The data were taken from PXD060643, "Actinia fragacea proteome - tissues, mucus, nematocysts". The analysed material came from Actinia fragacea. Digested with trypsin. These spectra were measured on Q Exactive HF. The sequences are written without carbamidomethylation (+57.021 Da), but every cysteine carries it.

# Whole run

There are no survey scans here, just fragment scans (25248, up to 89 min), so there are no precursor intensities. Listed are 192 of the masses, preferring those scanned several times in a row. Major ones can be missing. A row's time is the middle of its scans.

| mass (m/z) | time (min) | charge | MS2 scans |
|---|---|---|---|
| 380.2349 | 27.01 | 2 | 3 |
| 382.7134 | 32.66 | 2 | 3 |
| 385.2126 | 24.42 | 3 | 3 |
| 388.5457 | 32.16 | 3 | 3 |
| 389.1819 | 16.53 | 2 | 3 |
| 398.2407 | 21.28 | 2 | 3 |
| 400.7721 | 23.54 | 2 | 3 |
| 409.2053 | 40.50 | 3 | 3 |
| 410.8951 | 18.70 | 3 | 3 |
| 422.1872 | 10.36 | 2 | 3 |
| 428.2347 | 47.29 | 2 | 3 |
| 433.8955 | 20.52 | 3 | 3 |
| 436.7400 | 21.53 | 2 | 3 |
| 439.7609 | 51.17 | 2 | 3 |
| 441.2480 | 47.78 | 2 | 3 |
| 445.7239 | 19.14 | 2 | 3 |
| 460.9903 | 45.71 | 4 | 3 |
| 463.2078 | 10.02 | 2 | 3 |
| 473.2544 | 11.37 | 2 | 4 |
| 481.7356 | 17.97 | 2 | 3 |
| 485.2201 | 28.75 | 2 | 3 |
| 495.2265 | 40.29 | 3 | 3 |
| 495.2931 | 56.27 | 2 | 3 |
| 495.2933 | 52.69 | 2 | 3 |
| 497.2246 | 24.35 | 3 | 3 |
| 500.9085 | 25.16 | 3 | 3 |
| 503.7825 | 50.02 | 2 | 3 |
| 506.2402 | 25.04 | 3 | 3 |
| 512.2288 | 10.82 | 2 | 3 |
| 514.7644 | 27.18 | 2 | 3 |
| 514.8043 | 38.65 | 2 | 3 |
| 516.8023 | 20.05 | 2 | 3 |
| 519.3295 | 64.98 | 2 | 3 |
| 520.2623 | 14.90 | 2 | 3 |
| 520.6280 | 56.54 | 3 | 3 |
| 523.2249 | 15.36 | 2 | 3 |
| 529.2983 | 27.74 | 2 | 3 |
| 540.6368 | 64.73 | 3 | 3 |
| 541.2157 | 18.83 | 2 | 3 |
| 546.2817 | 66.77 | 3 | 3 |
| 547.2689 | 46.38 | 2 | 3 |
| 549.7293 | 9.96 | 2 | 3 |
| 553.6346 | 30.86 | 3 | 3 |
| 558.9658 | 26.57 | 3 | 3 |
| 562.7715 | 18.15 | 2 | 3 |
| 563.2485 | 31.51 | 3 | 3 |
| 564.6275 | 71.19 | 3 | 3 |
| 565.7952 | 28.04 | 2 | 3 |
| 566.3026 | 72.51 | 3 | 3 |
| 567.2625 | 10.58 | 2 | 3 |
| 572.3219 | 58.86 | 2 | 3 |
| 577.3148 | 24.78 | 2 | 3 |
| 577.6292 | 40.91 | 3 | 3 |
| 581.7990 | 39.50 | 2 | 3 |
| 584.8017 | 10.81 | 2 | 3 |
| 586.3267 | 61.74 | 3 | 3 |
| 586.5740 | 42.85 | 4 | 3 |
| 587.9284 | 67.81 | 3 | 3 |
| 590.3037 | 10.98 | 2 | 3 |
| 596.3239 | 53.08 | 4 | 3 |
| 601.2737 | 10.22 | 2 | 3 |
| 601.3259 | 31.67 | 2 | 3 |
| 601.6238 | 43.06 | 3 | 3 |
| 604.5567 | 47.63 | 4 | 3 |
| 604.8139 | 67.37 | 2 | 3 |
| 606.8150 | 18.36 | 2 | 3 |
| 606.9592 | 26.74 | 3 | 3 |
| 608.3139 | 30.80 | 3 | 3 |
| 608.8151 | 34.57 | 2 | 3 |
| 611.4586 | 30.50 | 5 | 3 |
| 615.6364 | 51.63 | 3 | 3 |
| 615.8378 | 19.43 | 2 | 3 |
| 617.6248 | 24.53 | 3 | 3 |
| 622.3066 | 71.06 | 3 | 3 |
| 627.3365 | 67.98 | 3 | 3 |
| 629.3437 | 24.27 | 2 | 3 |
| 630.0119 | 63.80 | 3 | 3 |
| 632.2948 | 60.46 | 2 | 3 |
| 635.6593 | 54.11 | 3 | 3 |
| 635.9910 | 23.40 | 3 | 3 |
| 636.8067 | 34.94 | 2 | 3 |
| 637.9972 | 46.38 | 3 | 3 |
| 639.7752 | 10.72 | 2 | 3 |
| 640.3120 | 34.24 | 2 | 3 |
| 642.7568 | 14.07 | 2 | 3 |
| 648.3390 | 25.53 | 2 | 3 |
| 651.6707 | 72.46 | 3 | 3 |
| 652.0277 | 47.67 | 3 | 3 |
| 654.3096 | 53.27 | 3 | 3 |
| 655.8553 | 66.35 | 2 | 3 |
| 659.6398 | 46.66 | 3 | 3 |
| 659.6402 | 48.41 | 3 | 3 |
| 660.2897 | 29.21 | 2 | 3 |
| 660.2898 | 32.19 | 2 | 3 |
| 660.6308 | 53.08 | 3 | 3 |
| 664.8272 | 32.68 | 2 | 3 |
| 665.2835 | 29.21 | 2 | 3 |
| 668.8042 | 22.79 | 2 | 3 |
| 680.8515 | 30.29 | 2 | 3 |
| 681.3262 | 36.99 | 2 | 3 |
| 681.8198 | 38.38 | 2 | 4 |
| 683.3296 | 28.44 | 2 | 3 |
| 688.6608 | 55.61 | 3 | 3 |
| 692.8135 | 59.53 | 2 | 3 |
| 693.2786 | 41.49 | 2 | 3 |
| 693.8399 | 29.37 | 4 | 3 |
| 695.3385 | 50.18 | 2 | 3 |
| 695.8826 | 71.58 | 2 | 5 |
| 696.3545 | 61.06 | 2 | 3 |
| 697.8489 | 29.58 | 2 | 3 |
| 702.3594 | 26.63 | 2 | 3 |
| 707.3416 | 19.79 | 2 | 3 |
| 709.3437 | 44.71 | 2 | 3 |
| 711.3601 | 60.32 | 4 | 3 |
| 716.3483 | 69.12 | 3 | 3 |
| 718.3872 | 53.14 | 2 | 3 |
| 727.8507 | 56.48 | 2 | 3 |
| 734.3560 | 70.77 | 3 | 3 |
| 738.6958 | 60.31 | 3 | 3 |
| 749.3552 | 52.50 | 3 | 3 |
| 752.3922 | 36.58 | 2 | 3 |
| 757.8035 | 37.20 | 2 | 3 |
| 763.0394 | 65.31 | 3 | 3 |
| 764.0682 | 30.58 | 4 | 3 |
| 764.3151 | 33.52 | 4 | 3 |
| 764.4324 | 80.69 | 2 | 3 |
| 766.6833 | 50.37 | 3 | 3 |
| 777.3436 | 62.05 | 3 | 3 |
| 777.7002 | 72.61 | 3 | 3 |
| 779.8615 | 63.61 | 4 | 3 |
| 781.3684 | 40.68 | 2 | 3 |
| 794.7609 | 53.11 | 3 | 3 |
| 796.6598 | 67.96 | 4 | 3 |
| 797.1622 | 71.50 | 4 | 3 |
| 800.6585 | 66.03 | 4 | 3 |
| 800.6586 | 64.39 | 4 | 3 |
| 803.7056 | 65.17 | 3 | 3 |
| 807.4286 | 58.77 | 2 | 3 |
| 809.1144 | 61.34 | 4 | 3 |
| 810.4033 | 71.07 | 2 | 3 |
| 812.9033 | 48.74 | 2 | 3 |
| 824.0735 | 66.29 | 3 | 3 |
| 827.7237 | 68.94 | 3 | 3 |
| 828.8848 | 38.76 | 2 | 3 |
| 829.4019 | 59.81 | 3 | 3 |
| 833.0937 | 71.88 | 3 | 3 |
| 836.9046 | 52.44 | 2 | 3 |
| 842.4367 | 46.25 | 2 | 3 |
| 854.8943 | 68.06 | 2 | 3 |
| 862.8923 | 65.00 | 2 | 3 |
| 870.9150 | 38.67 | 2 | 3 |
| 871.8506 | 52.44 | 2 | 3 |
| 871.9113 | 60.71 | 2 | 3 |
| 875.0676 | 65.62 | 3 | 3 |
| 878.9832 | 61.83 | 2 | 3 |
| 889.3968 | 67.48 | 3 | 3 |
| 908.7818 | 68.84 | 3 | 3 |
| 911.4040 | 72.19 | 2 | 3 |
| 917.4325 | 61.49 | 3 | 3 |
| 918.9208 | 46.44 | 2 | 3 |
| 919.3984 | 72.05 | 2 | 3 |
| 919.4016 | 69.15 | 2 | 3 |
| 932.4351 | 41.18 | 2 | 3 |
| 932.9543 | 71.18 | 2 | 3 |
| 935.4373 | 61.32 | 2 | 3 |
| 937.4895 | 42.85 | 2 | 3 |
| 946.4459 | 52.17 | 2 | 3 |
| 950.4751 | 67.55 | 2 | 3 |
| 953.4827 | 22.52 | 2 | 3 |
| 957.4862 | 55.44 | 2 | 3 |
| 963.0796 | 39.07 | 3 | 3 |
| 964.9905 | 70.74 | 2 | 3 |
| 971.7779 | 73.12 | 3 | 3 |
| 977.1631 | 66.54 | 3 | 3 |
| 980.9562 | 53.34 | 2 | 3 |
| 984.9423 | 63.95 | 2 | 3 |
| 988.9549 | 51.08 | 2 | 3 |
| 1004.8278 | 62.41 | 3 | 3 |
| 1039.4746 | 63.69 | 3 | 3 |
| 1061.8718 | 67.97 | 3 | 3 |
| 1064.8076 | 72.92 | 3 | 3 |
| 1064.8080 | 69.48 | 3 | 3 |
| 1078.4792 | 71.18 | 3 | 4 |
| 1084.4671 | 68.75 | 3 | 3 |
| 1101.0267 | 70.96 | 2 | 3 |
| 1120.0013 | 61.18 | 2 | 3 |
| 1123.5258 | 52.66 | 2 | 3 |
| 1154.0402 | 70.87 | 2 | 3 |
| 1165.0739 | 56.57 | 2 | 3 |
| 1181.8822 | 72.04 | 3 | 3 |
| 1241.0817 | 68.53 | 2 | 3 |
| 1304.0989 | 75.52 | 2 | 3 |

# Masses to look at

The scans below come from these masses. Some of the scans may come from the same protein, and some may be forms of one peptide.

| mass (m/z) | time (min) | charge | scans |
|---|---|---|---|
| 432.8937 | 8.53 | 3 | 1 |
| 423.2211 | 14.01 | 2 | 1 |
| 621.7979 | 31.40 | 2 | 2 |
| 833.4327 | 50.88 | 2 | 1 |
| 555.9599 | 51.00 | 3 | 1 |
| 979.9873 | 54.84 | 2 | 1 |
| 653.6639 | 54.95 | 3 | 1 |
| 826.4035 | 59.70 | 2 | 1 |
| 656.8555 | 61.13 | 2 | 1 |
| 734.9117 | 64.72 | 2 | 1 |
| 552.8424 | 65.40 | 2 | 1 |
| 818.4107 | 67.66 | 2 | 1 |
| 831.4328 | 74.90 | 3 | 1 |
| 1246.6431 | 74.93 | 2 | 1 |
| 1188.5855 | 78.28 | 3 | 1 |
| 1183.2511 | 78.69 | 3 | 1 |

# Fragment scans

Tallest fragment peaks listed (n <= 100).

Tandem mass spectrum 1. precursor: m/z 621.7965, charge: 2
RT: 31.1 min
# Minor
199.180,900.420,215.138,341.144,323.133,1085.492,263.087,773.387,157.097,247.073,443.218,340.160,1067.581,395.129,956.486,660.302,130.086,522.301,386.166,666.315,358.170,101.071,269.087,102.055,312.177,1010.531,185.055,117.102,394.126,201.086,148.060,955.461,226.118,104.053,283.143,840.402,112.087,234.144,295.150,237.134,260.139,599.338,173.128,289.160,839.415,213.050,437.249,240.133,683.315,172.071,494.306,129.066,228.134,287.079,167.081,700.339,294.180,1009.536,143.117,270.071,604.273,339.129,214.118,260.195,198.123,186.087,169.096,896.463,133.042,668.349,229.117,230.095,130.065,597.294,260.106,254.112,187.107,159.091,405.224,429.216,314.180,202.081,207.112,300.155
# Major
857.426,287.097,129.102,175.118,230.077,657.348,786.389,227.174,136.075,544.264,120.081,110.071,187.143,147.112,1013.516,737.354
Interpretation: DNGVAELTMHR
Assignment confidence: 0.99
Identified fragments: [(857.426, "y7+"), (287.097, "b3+"), (129.102, "int(GV-CO)"), (175.118, "y1+"), (230.077, "b2+"), (657.348, "y5+"), (786.389, "y6+"), (544.264, "y4+"), (110.071, "H immonium"), (187.143, "int(LT-CO)"), (1013.516, "y9+"), (215.138, "int(LT)"), (157.097, "int(GV)"), (443.218, "y3+"), (956.486, "y8+"), (386.166, "b4+"), (358.170, "a4+"), (269.087, "b3-H2O+"), (102.055, "E immonium"), (312.177, "y2+"), (201.086, "int(AE)"), (104.053, "M immonium"), (840.402, "y7-NH3+"), (112.087, "R-NH3 immonium"), (295.150, "y2-NH3+"), (839.415, "y7-H2O+"), (213.050, "b2-NH3+"), (172.071, "int(NG)"), (228.134, "int(GVA)"), (270.071, "b3-NH3+"), (429.216, "y7++"), (202.081, "a2+"), (300.155, "int(VAE)")]

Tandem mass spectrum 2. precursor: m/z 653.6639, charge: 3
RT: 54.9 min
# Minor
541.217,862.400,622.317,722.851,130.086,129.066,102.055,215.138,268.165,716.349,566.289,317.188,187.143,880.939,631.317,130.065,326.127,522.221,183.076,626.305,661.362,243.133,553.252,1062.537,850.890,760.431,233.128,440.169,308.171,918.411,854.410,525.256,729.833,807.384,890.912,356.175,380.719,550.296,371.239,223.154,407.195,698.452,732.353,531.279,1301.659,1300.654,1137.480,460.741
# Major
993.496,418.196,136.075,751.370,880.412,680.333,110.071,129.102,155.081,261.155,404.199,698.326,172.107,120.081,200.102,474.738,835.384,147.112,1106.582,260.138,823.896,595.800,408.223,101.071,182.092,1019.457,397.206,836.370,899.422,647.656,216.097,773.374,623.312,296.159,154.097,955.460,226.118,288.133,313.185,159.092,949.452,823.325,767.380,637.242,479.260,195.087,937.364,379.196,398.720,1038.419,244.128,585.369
Interpretation: QALTNMGHILEAGGSAFNK
Assignment confidence: 0.99
Identified fragments: [(993.496, "y10+"), (418.196, "b8-H2O++"), (751.370, "y8+"), (880.412, "y9+"), (680.333, "y7+"), (110.071, "H immonium"), (129.102, "y1-H2O+"), (261.155, "y2+"), (698.326, "b7-H2O+"), (172.107, "a2+"), (120.081, "F immonium"), (200.102, "b2+"), (474.738, "b9-H2O++"), (835.384, "b8-H2O+"), (147.112, "y1+"), (1106.582, "y11+"), (823.896, "y16++"), (595.800, "b11-H2O++"), (408.223, "y3+"), (101.071, "a1+"), (182.092, "b2-H2O+"), (397.206, "b4-NH3+"), (836.370, "b8-NH3+"), (647.656, "prec-H2O+++"), (216.097, "int(TN)"), (773.374, "y15++"), (623.312, "y6+"), (296.159, "b3-NH3+"), (313.185, "b3+"), (949.452, "b9-NH3+"), (767.380, "b16-H2O++"), (479.260, "y4+"), (195.087, "int(GH)"), (244.128, "y2-NH3+"), (862.400, "y9-H2O+"), (622.317, "y12++"), (130.086, "y1-NH3+"), (129.066, "int(AG)"), (102.055, "E immonium"), (215.138, "int(LT)"), (566.289, "y5+"), (187.143, "int(LT-CO)"), (631.317, "b12-H2O++"), (326.127, "int(MGH)"), (183.076, "b2-NH3+"), (243.133, "int(LE)"), (1062.537, "b10-NH3+"), (440.169, "int(NMGH)"), (308.171, "int(GHI)"), (732.353, "b15-NH3++"), (531.279, "b10-H2O++"), (1301.659, "y13+ 13C"), (1300.654, "y13+")]

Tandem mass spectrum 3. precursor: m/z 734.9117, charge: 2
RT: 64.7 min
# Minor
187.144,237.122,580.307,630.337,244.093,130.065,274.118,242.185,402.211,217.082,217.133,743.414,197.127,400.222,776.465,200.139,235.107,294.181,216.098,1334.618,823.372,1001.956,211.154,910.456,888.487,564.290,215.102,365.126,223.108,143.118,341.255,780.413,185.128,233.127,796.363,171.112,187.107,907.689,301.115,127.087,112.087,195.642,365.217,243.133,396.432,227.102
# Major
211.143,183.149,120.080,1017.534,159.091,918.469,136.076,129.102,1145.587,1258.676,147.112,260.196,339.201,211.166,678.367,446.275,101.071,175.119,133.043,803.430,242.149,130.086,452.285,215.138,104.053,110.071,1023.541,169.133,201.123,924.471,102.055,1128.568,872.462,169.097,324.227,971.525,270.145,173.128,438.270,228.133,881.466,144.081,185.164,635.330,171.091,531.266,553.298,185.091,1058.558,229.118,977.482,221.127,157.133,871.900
Interpretation: LPLQVDGSNVWLK
Assignment confidence: 0.99
Identified fragments: [(211.143, "b2+"), (183.149, "a2+"), (1017.534, "y9+"), (159.091, "W immonium"), (918.469, "y8+"), (129.102, "y1-H2O+"), (1145.587, "y10+"), (1258.676, "y11+"), (147.112, "y1+"), (260.196, "y2+"), (339.201, "int(PLQ)"), (678.367, "y12++"), (446.275, "y3+"), (101.071, "Q immonium"), (803.430, "y7+"), (130.086, "y1-NH3+"), (452.285, "b4+"), (1023.541, "b10+"), (924.471, "b9+"), (1128.568, "y10-NH3+"), (324.227, "b3+"), (438.270, "int(PLQV)"), (553.298, "int(PLQVD)"), (242.185, "y2-H2O+"), (564.290, "y10-H2O++")]

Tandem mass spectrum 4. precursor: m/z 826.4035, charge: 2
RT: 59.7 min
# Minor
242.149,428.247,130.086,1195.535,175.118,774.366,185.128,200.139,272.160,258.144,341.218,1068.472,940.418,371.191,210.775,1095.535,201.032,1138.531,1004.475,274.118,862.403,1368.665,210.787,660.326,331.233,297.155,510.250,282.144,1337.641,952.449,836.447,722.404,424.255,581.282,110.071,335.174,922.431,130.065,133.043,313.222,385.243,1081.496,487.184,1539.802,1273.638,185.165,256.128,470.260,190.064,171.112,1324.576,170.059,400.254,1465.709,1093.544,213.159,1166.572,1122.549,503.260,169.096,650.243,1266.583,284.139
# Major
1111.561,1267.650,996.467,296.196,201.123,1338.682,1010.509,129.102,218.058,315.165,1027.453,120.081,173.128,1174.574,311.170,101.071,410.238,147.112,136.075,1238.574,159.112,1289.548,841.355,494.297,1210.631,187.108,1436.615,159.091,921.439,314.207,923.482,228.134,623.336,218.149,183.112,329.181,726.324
Interpretation: SVQVGLM[Oxidation]FNADDALR
Assignment confidence: 0.90
Identified fragments: [(315.165, "b3+"), (120.081, "F immonium"), (1174.574, "y11-CH4SO+"), (101.071, "Q immonium"), (1238.574, "y11+"), (159.112, "a2+"), (187.108, "b2+"), (921.439, "y8+"), (175.118, "y1+"), (774.366, "y7+"), (1068.472, "y9+"), (1004.475, "y9-CH4SO+"), (660.326, "y6+"), (297.155, "b3-H2O+"), (1337.641, "y12+"), (1273.638, "y12-CH4SO+"), (1465.709, "y13+"), (169.096, "b2-H2O+")]

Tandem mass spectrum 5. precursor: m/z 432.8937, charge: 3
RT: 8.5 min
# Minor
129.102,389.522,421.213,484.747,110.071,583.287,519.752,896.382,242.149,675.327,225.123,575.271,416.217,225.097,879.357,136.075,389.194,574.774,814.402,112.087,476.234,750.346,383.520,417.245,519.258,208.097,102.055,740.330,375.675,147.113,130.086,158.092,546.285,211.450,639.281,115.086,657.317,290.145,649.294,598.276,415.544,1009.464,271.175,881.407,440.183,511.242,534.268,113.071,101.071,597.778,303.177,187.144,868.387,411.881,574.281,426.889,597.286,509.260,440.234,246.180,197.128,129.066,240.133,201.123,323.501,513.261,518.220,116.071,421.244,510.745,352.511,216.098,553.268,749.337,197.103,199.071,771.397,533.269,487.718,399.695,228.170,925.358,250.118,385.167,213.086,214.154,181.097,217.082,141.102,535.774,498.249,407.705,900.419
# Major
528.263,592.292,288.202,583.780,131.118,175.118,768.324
Interpretation: LQSHREEEIR
Assignment confidence: 0.99
Identified fragments: [(528.263, "y8++"), (592.292, "y9++"), (288.202, "y2+"), (583.780, "y9-NH3++"), (175.118, "y1+"), (484.747, "y7++"), (110.071, "H immonium"), (583.287, "y9-H2O++"), (519.752, "y8-NH3++"), (242.149, "b2+"), (675.327, "y5+"), (225.123, "b2-NH3+"), (416.217, "y6++"), (225.097, "int(SH)"), (814.402, "y6-NH3+"), (112.087, "R-NH3 immonium"), (476.234, "y7-NH3++"), (417.245, "y3+"), (519.258, "y8-H2O++"), (102.055, "E immonium"), (158.092, "y1-NH3+"), (546.285, "y4+"), (657.317, "y5-H2O+"), (1009.464, "b8+"), (271.175, "y2-NH3+"), (101.071, "Q immonium"), (426.889, "prec-H2O+++"), (509.260, "int(QSHR)"), (323.501, "y7+++"), (352.511, "y8+++"), (216.098, "int(QS)"), (553.268, "b9-NH3++"), (197.103, "int(SH-CO)"), (214.154, "a2+"), (407.705, "y6-NH3++")]

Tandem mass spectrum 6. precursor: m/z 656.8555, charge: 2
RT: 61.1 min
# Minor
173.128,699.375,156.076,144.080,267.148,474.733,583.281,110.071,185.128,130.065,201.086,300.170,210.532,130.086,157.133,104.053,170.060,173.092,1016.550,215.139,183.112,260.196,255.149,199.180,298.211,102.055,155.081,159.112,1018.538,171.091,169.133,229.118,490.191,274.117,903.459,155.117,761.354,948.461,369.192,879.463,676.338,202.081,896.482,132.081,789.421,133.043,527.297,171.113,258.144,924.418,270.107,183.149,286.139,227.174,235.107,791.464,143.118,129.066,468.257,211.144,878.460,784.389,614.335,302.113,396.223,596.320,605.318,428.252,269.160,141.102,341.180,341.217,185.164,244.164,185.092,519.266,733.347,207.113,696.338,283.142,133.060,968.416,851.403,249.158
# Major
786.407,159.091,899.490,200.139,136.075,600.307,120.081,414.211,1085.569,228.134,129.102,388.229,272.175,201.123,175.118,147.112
Interpretation: NLWLSVPDNVR
Assignment confidence: 0.99
Identified fragments: [(786.407, "y7+"), (159.091, "W immonium"), (899.490, "y8+"), (200.139, "a2+"), (600.307, "y5+"), (414.211, "b3+"), (1085.569, "y9+"), (228.134, "b2+"), (388.229, "y3+"), (272.175, "int(LW-CO)"), (201.123, "int(LS)"), (175.118, "y1+"), (173.128, "int(LS-CO)"), (699.375, "y6+"), (583.281, "y5-NH3+"), (300.170, "int(LW)"), (183.112, "int(LS-H2O)"), (527.297, "b4+"), (596.320, "b5-H2O+")]

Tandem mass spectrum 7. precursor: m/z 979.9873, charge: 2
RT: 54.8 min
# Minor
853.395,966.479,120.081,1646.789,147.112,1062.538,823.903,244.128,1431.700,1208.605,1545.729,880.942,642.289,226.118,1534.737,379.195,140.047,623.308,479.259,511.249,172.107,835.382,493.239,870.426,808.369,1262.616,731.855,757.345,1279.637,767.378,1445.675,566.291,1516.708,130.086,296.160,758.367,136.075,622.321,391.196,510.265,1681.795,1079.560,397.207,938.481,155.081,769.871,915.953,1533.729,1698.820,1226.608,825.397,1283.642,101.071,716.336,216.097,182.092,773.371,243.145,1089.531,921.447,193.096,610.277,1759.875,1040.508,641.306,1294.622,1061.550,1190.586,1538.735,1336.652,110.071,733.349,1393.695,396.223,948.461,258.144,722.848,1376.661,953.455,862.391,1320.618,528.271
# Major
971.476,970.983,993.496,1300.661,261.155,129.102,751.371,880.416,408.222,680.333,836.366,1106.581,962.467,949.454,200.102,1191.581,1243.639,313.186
Same neutral mass as scan 2, in a different charge state and at about the same time. Shared peaks include scan 2's y8+, y9+, y10+, y11+, y12++, y13+, y15++ and y16++.
Interpretation: QALTNMGHILEAGGSAFNK
Assignment confidence: 0.99
Identified fragments: [(971.476, "prec-NH3++"), (970.983, "prec-H2O++"), (993.496, "y10+"), (1300.661, "y13+"), (261.155, "y2+"), (129.102, "y1-H2O+"), (751.371, "y8+"), (880.416, "y9+"), (408.222, "y3+"), (680.333, "y7+"), (836.366, "b8-NH3+"), (1106.581, "y11+"), (949.454, "b9-NH3+"), (200.102, "b2+"), (1191.581, "b11-NH3+"), (1243.639, "y12+"), (313.186, "b3+"), (853.395, "b8+"), (966.479, "b9+"), (120.081, "F immonium"), (1646.789, "y16+"), (147.112, "y1+"), (1062.538, "b10-NH3+"), (823.903, "y16++"), (244.128, "y2-NH3+"), (1431.700, "y14+"), (1208.605, "b11+"), (1545.729, "y15+"), (642.289, "b6-NH3+"), (1534.737, "b16-NH3+"), (623.308, "y6+"), (479.259, "y4+"), (511.249, "b5-NH3+"), (172.107, "a2+"), (835.382, "b8-H2O+"), (1262.616, "b12-NH3+"), (731.855, "b15-H2O++"), (1279.637, "b12+"), (767.378, "b16-H2O++"), (566.291, "y5+"), (130.086, "y1-NH3+"), (296.160, "b3-NH3+"), (622.321, "y12++"), (391.196, "y3-NH3+"), (510.265, "b5-H2O+"), (1681.795, "b17-NH3+"), (1079.560, "b10+"), (397.207, "b4-NH3+"), (938.481, "a9+"), (915.953, "y18++"), (1533.729, "b16-H2O+"), (1698.820, "b17+"), (1226.608, "y12-NH3+"), (825.397, "a8+"), (1283.642, "y13-NH3+"), (101.071, "a1+"), (716.336, "b7+"), (216.097, "int(TN)"), (182.092, "b2-H2O+"), (773.371, "y15++"), (243.145, "y2-H2O+"), (1759.875, "y17+"), (641.306, "b6-H2O+"), (1061.550, "b10-H2O+"), (1190.586, "b11-H2O+"), (1336.652, "b13+"), (110.071, "H immonium"), (1393.695, "b14+"), (396.223, "b4-H2O+"), (948.461, "b9-H2O+"), (1376.661, "b14-NH3+"), (528.271, "b5+")]

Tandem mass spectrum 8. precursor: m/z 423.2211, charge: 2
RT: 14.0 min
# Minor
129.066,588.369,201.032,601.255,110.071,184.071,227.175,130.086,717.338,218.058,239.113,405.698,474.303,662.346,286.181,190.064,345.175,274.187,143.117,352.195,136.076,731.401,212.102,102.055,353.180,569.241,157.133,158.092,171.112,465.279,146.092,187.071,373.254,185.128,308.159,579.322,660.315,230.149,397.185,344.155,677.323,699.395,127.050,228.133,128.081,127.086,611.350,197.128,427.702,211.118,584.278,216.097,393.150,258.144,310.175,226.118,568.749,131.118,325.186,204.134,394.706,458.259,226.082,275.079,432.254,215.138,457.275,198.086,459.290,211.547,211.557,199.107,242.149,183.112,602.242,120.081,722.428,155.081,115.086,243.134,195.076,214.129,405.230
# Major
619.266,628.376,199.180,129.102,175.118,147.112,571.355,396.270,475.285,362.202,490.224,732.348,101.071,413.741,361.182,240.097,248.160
Interpretation: GCGPTVVR
Assignment confidence: 0.90
Identified fragments: [(628.376, "y6+"), (175.118, "y1+"), (571.355, "y5+"), (218.058, "b2+"), (474.303, "y4+"), (286.181, "y5++"), (190.064, "a2+"), (274.187, "y2+"), (158.092, "y1-NH3+"), (373.254, "y3+"), (611.350, "y6-NH3+"), (394.706, "y7++"), (275.079, "b3+"), (457.275, "y4-NH3+")]

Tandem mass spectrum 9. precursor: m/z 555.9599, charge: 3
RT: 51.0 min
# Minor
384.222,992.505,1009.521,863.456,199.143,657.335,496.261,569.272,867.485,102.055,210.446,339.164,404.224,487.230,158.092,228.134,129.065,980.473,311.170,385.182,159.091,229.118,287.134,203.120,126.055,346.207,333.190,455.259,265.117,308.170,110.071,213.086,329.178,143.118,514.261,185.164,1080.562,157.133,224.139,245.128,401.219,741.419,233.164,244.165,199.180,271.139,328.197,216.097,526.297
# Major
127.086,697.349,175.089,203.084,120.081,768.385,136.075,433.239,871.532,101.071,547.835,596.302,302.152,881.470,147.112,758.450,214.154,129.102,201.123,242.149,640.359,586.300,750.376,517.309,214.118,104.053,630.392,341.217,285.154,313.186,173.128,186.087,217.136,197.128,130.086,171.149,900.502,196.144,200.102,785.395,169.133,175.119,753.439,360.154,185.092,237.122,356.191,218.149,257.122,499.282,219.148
Interpretation: AMVVNAAQLATYSQAK
Assignment confidence: 0.99
Identified fragments: [(697.349, "y6+"), (175.089, "a2+"), (203.084, "b2+"), (768.385, "y7+"), (136.075, "Y immonium"), (433.239, "y4+"), (101.071, "Q immonium"), (596.302, "y5+"), (302.152, "b3+"), (881.470, "y8+"), (147.112, "y1+"), (129.102, "y1-H2O+"), (201.123, "y2-NH3+"), (586.300, "b6+"), (750.376, "y7-H2O+"), (214.118, "int(VN)"), (104.053, "M immonium"), (285.154, "int(VNA)"), (313.186, "int(VVN)"), (186.087, "int(NA)"), (130.086, "y1-NH3+"), (171.149, "int(VV-CO)"), (200.102, "int(AQ)"), (785.395, "b8+"), (237.122, "int(TY-CO)"), (356.191, "int(VNAA)"), (218.149, "y2+"), (257.122, "int(NAA)"), (384.222, "int(VVNA)"), (992.505, "y9-NH3+"), (1009.521, "y9+"), (863.456, "y8-H2O+"), (199.143, "int(VV)"), (657.335, "b7+"), (496.261, "y9-H2O++"), (569.272, "b6-NH3+"), (158.092, "int(NA-CO)"), (385.182, "int(NAAQ)"), (287.134, "int(SQA)"), (346.207, "y3+"), (265.117, "int(TY)"), (329.178, "y3-NH3+"), (1080.562, "y10+"), (401.219, "b4+"), (271.139, "int(AAQ)"), (328.197, "y3-H2O+"), (216.097, "int(SQ)")]
Apparently also in the isolation window: QIIQLLQTR, charge 2, m/z 556.84; its peaks: y1+ 175.119, b2+ 242.149, y3+ 404.224, y4+ 517.309, y5+ 630.392, y6+ 758.450, y7+ 871.532

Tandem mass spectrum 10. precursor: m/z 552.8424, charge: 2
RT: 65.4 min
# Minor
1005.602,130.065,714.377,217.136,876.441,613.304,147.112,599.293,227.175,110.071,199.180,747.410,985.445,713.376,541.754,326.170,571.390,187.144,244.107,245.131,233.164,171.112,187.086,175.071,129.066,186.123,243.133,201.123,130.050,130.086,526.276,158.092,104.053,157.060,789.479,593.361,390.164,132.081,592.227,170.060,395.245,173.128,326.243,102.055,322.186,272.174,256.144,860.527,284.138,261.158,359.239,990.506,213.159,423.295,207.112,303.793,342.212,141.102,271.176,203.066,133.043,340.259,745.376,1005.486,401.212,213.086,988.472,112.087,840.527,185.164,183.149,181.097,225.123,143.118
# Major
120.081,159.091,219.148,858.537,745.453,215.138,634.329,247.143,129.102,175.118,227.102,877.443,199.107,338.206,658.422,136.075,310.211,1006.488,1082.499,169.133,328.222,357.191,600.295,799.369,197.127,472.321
Interpretation: VFLSSVIALR
Assignment confidence: 0.99
Identified fragments: [(120.081, "F immonium"), (219.148, "a2+"), (858.537, "y8+"), (745.453, "y7+"), (247.143, "b2+"), (175.118, "y1+"), (658.422, "y6+"), (472.321, "y4+"), (1005.602, "y9+"), (571.390, "y5+"), (158.092, "y1-NH3+"), (359.239, "y3+"), (342.212, "b3-H2O+"), (271.176, "y2-NH3+"), (112.087, "R-NH3 immonium"), (840.527, "y8-H2O+")]

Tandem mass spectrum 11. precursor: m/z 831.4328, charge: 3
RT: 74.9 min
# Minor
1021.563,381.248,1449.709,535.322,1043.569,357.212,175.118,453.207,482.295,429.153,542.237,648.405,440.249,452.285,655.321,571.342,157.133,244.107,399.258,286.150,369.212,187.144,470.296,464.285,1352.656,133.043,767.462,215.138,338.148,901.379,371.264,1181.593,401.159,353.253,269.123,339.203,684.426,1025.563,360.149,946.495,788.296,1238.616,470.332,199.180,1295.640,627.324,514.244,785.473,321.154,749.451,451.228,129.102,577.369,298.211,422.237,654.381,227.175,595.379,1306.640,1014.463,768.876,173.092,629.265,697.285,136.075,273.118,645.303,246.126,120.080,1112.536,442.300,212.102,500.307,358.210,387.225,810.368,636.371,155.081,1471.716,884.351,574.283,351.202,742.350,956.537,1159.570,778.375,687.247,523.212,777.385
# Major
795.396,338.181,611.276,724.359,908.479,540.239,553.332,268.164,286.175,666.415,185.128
Interpretation: LATIATITGNSPGGGCLIALASDYR
Assignment confidence: 0.99
Identified fragments: [(795.396, "y7+"), (338.181, "y2+"), (611.276, "y5+"), (724.359, "y6+"), (908.479, "y8+"), (540.239, "y4+"), (553.332, "b6-H2O+"), (268.164, "b3-H2O+"), (286.175, "b3+"), (666.415, "b7-H2O+"), (185.128, "b2+"), (1021.563, "y9+"), (381.248, "b4-H2O+"), (1449.709, "y14+"), (1043.569, "b11+"), (357.212, "int(ATIA)"), (175.118, "y1+"), (453.207, "y3+"), (429.153, "int(PGGGC)"), (542.237, "int(PGGGCL)"), (452.285, "b5-H2O+"), (571.342, "b6+"), (157.133, "a2+"), (399.258, "b4+"), (187.144, "int(TI-CO)"), (470.296, "b5+"), (1352.656, "y13+"), (133.043, "C(cam) immonium"), (767.462, "b8-H2O+"), (215.138, "int(TI)"), (371.264, "a4+"), (1181.593, "y10+"), (269.123, "int(PGGG)"), (684.426, "b7+"), (1025.563, "b11-H2O+"), (360.149, "int(TGNS)"), (1238.616, "y11+"), (199.180, "int(LI-CO)"), (1295.640, "y12+"), (785.473, "b8+"), (321.154, "y2-NH3+"), (298.211, "int(LIA)"), (227.175, "int(LI)"), (768.876, "y15++"), (173.092, "int(AT)"), (136.075, "Y immonium"), (273.118, "int(TGN)"), (442.300, "a5+"), (212.102, "int(PGG)"), (387.225, "int(TIAT)"), (155.081, "int(PG)"), (1471.716, "b16+"), (956.537, "b10+"), (778.375, "y7-NH3+"), (523.212, "y4-NH3+"), (777.385, "y7-H2O+")]

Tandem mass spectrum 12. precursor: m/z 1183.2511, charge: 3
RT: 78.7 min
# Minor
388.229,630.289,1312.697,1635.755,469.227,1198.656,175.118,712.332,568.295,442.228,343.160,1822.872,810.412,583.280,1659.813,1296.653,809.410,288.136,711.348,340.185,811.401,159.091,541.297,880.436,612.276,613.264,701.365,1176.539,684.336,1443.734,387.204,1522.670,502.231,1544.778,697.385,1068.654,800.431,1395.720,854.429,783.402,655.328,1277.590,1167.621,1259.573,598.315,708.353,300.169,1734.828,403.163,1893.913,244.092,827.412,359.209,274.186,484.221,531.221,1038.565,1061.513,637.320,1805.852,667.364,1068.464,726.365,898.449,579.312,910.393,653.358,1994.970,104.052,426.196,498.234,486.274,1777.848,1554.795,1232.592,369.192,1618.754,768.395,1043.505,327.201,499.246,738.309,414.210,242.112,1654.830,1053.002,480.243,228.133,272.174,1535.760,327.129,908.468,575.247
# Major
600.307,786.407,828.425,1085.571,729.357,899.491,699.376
Against scan 6, the neutral mass is about 2235.04 Da heavier. Recurring here: scan 6's y1+, y3+, y5+, y6+, y7+, y8+ and y9+.
Interpretation: VGMVDQVVPLEEVSATAYDTMNLWLSVPDNVR
Assignment confidence: 0.99
Identified fragments: [(600.307, "y5+"), (786.407, "y7+"), (828.425, "b8+"), (1085.571, "y9+"), (729.357, "b7+"), (899.491, "y8+"), (699.376, "y6+"), (388.229, "y3+"), (630.289, "b6+"), (1312.697, "y11+"), (469.227, "int(PLEE)"), (1198.656, "y10+"), (175.118, "y1+"), (712.332, "b7-NH3+"), (568.295, "int(PLEEV)"), (442.228, "int(VDQV)"), (343.160, "int(VDQ)"), (1822.872, "y15+"), (810.412, "b8-H2O+"), (583.280, "y5-NH3+"), (1659.813, "y14+"), (1296.653, "b12+"), (288.136, "b3+"), (711.348, "b7-H2O+"), (340.185, "int(PLE)"), (811.401, "b8-NH3+"), (159.091, "W immonium"), (612.276, "b6-H2O+"), (613.264, "b6-NH3+"), (701.365, "a7+"), (1443.734, "y12+"), (387.204, "b4+"), (502.231, "b5+"), (1544.778, "y13+"), (800.431, "a8+"), (1395.720, "b13+"), (655.328, "int(PLEEVS)"), (300.169, "int(LW)"), (403.163, "int(GMVD)"), (1893.913, "y16+"), (244.092, "int(DQ)"), (359.209, "a4+"), (274.186, "y2+"), (484.221, "b5-H2O+"), (1038.565, "b10+"), (1805.852, "y15-NH3+"), (1994.970, "y17+"), (104.052, "M immonium"), (426.196, "int(VPDN)"), (369.192, "b4-H2O+"), (768.395, "y7-H2O+"), (327.201, "int(QVV)"), (414.210, "int(NLW)"), (1654.830, "b16+"), (228.133, "int(QV)"), (272.174, "int(LW-CO)"), (1535.760, "b15-H2O+"), (327.129, "int(PDN)")]

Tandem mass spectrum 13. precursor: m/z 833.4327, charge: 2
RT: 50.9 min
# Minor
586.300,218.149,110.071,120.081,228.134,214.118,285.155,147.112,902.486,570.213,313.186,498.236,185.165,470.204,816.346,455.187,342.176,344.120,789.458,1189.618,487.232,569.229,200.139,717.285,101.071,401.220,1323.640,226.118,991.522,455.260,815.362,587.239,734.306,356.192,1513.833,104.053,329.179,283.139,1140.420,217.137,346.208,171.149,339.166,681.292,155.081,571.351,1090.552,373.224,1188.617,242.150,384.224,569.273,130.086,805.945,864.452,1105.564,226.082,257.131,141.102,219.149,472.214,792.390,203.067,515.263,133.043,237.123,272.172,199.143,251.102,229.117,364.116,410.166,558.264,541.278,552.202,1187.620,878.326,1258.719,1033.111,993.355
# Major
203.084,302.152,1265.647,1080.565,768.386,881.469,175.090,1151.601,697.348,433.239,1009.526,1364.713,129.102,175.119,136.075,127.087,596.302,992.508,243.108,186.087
Same neutral mass as scan 9, at another charge and at about the same time. Shared peaks include that scan's y3+, y4+, y5+, y6+, y7+, y8+, y9+ and y10+.
Interpretation: AMVVNAAQLATYSQAK
Assignment confidence: 0.99
Identified fragments: [(203.084, "b2+"), (302.152, "b3+"), (1265.647, "y12+"), (1080.565, "y10+"), (768.386, "y7+"), (881.469, "y8+"), (175.090, "a2+"), (1151.601, "y11+"), (697.348, "y6+"), (433.239, "y4+"), (1009.526, "y9+"), (1364.713, "y13+"), (129.102, "y1-H2O+"), (136.075, "Y immonium"), (596.302, "y5+"), (992.508, "y9-NH3+"), (186.087, "int(NA)"), (586.300, "b6+"), (218.149, "y2+"), (214.118, "int(VN)"), (285.155, "int(VNA)"), (147.112, "y1+"), (313.186, "int(VVN)"), (498.236, "b5-NH3+"), (200.139, "y2-H2O+"), (101.071, "Q immonium"), (401.220, "b4+"), (991.522, "y9-H2O+"), (356.192, "int(VNAA)"), (104.053, "M immonium"), (329.179, "y3-NH3+"), (346.208, "y3+"), (171.149, "int(VV-CO)"), (373.224, "a4+"), (242.150, "int(QL)"), (384.224, "int(VVNA)"), (569.273, "b6-NH3+"), (130.086, "y1-NH3+"), (515.263, "b5+"), (199.143, "int(VV)"), (251.102, "int(YS)")]

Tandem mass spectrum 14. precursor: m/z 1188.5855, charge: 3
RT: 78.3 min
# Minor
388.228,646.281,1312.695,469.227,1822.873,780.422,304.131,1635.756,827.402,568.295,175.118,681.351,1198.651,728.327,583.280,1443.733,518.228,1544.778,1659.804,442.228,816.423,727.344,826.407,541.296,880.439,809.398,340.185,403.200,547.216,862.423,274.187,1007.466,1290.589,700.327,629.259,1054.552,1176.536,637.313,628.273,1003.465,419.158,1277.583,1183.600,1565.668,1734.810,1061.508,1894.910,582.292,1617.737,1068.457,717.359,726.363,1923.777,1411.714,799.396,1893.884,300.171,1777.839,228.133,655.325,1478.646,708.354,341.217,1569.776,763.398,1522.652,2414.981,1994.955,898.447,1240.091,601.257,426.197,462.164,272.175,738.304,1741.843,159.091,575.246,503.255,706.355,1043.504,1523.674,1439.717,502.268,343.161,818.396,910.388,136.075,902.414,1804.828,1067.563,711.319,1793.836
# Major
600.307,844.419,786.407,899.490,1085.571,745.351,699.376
Relative to scan 12, this peptide measures about 16.00 Da heavier. The peaks in common include that scan's y9+, y10+, y11+, y12+, y13+, y14+, y15+ and y17+. Moved by the same mass: scan 12's b3+ to 304.131, b4+ to 403.200, b5+ to 518.228, b6+ to 646.281, b7+ to 745.351.
Interpretation: VGM[Oxidation]VDQVVPLEEVSATAYDTMNLWLSVPDNVR
Assignment confidence: 0.99
Identified fragments: [(600.307, "y5+"), (844.419, "b8+"), (786.407, "y7+"), (899.490, "y8+"), (1085.571, "y9+"), (745.351, "b7+"), (699.376, "y6+"), (388.228, "y3+"), (646.281, "b6+"), (1312.695, "y11+"), (469.227, "int(PLEE)"), (1822.873, "y15+"), (780.422, "b8-CH4SO+"), (304.131, "b3+"), (568.295, "int(PLEEV)"), (175.118, "y1+"), (681.351, "b7-CH4SO+"), (1198.651, "y10+"), (728.327, "b7-NH3+"), (583.280, "y5-NH3+"), (1443.733, "y12+"), (518.228, "b5+"), (1544.778, "y13+"), (1659.804, "y14+"), (442.228, "int(VDQV)"), (816.423, "a8+"), (727.344, "b7-H2O+"), (826.407, "b8-H2O+"), (340.185, "int(PLE)"), (403.200, "b4+"), (274.187, "y2+"), (629.259, "b6-NH3+"), (1054.552, "b10+"), (628.273, "b6-H2O+"), (419.158, "int(GM[Oxidation]VD)"), (1183.600, "b11+"), (582.292, "y5-H2O+"), (717.359, "a7+"), (1411.714, "b13+"), (300.171, "int(LW)"), (228.133, "int(QV)"), (655.325, "int(PLEEVS)"), (1569.776, "b15+"), (1994.955, "y17+"), (426.197, "int(VPDN)"), (462.164, "int(DTMN)"), (272.175, "int(LW-CO)"), (159.091, "W immonium"), (503.255, "y4+"), (343.161, "int(VDQ)"), (136.075, "Y immonium"), (1067.563, "y9-H2O+")]

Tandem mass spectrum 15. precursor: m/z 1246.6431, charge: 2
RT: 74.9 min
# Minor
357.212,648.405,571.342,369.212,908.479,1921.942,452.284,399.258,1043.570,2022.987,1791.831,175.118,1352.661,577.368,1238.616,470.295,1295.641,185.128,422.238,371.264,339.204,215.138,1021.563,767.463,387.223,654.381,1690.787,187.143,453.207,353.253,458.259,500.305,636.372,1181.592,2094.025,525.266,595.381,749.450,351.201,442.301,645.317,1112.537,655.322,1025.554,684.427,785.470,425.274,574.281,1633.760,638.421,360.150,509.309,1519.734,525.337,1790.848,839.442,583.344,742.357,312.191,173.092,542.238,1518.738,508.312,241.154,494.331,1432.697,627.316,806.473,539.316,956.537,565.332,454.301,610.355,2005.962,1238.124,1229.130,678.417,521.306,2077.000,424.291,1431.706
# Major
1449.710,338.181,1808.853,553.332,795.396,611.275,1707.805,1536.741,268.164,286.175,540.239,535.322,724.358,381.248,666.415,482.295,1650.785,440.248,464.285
Same neutral mass as scan 11, in a different charge state and at about the same time. Shared peaks include that scan's y7+, y8+, y9+, y10+, y11+, y12+, y13+ and y14+.
Interpretation: LATIATITGNSPGGGCLIALASDYR
Assignment confidence: 0.99
Identified fragments: [(1449.710, "y14+"), (338.181, "y2+"), (1808.853, "y18+"), (553.332, "b6-H2O+"), (795.396, "y7+"), (611.275, "y5+"), (1707.805, "y17+"), (1536.741, "y15+"), (268.164, "b3-H2O+"), (286.175, "b3+"), (540.239, "y4+"), (724.358, "y6+"), (381.248, "b4-H2O+"), (666.415, "b7-H2O+"), (1650.785, "y16+"), (357.212, "int(ATIA)"), (571.342, "b6+"), (908.479, "y8+"), (1921.942, "y19+"), (452.284, "b5-H2O+"), (399.258, "b4+"), (1043.570, "b11+"), (2022.987, "y20+"), (1791.831, "y18-NH3+"), (175.118, "y1+"), (1352.661, "y13+"), (1238.616, "y11+"), (470.295, "b5+"), (1295.641, "y12+"), (185.128, "b2+"), (371.264, "a4+"), (215.138, "int(TI)"), (1021.563, "y9+"), (767.463, "b8-H2O+"), (387.223, "int(TIAT)"), (1690.787, "y17-NH3+"), (187.143, "int(TI-CO)"), (453.207, "y3+"), (1181.592, "y10+"), (2094.025, "y21+"), (442.301, "a5+"), (1025.554, "b11-H2O+"), (684.427, "b7+"), (785.470, "b8+"), (1633.760, "y16-NH3+"), (360.150, "int(TGNS)"), (1519.734, "y15-H2O+ 13C"), (1790.848, "y18-H2O+"), (173.092, "int(AT)"), (542.238, "int(PGGGCL)"), (1518.738, "y15-H2O+"), (1432.697, "y14-H2O+ 13C"), (956.537, "b10+"), (2005.962, "y20-NH3+"), (1238.124, "prec-NH3++"), (2077.000, "y21-NH3+"), (1431.706, "y14-H2O+")]

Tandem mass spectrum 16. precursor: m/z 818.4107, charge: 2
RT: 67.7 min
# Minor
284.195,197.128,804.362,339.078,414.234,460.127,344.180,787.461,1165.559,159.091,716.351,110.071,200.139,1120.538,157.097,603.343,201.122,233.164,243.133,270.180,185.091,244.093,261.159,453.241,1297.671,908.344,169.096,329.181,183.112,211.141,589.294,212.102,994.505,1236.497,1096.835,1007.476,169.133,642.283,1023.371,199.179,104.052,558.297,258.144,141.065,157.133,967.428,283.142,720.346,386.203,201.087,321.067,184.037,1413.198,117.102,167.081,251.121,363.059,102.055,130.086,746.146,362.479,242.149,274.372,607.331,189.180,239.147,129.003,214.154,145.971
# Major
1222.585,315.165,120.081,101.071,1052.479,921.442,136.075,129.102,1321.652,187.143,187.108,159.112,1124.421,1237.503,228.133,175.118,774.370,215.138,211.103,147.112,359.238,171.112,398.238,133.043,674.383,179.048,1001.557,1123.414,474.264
Compared with scan 4, this peptide measures about 15.99 Da lighter. Recurring here: scan 4's b2+, b3+, y1+, y7+ and y8+. Shifted by that mass: that scan's y9+ to 1052.479, y11+ to 1222.585, y12+ to 1321.652.
Interpretation: SVQVGLMFNADDALR
Assignment confidence: 0.99
Identified fragments: [(1222.585, "y11+"), (315.165, "b3+"), (120.081, "F immonium"), (101.071, "Q immonium"), (1052.479, "y9+"), (921.442, "y8+"), (1321.652, "y12+"), (187.108, "b2+"), (159.112, "a2+"), (175.118, "y1+"), (774.370, "y7+"), (359.238, "y3+"), (398.238, "int(QVGL)"), (474.264, "y4+"), (414.234, "b4+"), (1165.559, "y10+"), (716.351, "y13-H2O++"), (270.180, "int(VGL)"), (453.241, "b5-H2O+"), (169.096, "b2-H2O+"), (589.294, "y5+"), (104.052, "M immonium")]

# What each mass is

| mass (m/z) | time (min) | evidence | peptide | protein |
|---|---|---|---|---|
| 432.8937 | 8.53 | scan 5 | LQSHREEEIR | Enoyl-CoA delta isomerase 1, mitochondrial (A0A6P8HUE9) |
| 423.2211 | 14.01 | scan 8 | GCGPTVVR | Mitochondrial 2-oxoglutarate/malate carrier protein (A0A6P8HP70) |
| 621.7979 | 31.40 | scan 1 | DNGVAELTMHR | Enoyl-CoA delta isomerase 1, mitochondrial (A0A6P8HUE9) |
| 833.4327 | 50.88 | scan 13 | AMVVNAAQLATYSQAK | Mitochondrial 2-oxoglutarate/malate carrier protein (A0A6P8HP70) |
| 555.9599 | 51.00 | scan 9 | AMVVNAAQLATYSQAK | Mitochondrial 2-oxoglutarate/malate carrier protein (A0A6P8HP70) |
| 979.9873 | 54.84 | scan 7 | QALTNMGHILEAGGSAFNK | 2-iminobutanoate/2-iminopropanoate deaminase-like isoform X2 (A0A6P8HGF7) |
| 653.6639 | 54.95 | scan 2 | QALTNMGHILEAGGSAFNK | 2-iminobutanoate/2-iminopropanoate deaminase-like isoform X2 (A0A6P8HGF7) |
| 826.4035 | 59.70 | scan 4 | SVQVGLM[Oxidation]FNADDALR | Enoyl-CoA delta isomerase 1, mitochondrial (A0A6P8HUE9) |
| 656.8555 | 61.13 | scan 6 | NLWLSVPDNVR | Enoyl-CoA delta isomerase 1, mitochondrial (A0A6P8HUE9) |
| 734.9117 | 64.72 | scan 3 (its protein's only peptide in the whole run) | LPLQVDGSNVWLK | Uncharacterized protein LOC116303355 (A0A6P8IQR0) (rests on one peptide) |
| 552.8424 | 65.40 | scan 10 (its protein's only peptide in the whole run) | VFLSSVIALR | Polyadenylate-binding protein-interacting protein 1-like (A0A6P8IDI2) (rests on one peptide) |
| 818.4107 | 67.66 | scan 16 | SVQVGLMFNADDALR | Enoyl-CoA delta isomerase 1, mitochondrial (A0A6P8HUE9) |
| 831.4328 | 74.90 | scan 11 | LATIATITGNSPGGGCLIALASDYR | Enoyl-CoA delta isomerase 1, mitochondrial (A0A6P8HUE9) |
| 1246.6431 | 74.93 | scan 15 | LATIATITGNSPGGGCLIALASDYR | Enoyl-CoA delta isomerase 1, mitochondrial (A0A6P8HUE9) |
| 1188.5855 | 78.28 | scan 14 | VGM[Oxidation]VDQVVPLEEVSATAYDTMNLWLSVPDNVR | Enoyl-CoA delta isomerase 1, mitochondrial (A0A6P8HUE9) |
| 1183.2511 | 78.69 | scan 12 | VGMVDQVVPLEEVSATAYDTMNLWLSVPDNVR | Enoyl-CoA delta isomerase 1, mitochondrial (A0A6P8HUE9) |

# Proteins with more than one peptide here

- Scans 1, 4, 5, 6, 11, 12, 14, 15 and 16: 6 peptides of Enoyl-CoA delta isomerase 1, mitochondrial (LOC116295374, A0A6P8HUE9, Actinia tenebrosa). These scans cover residues 49-59, 135-159, 198-244 and 259-268 of its 304 residues.
- Scans 8, 9 and 13: 2 peptides of Mitochondrial 2-oxoglutarate/malate carrier protein (LOC116291399, A0A6P8HP70, Actinia tenebrosa). These scans cover residues 172-195 of its 307 residues.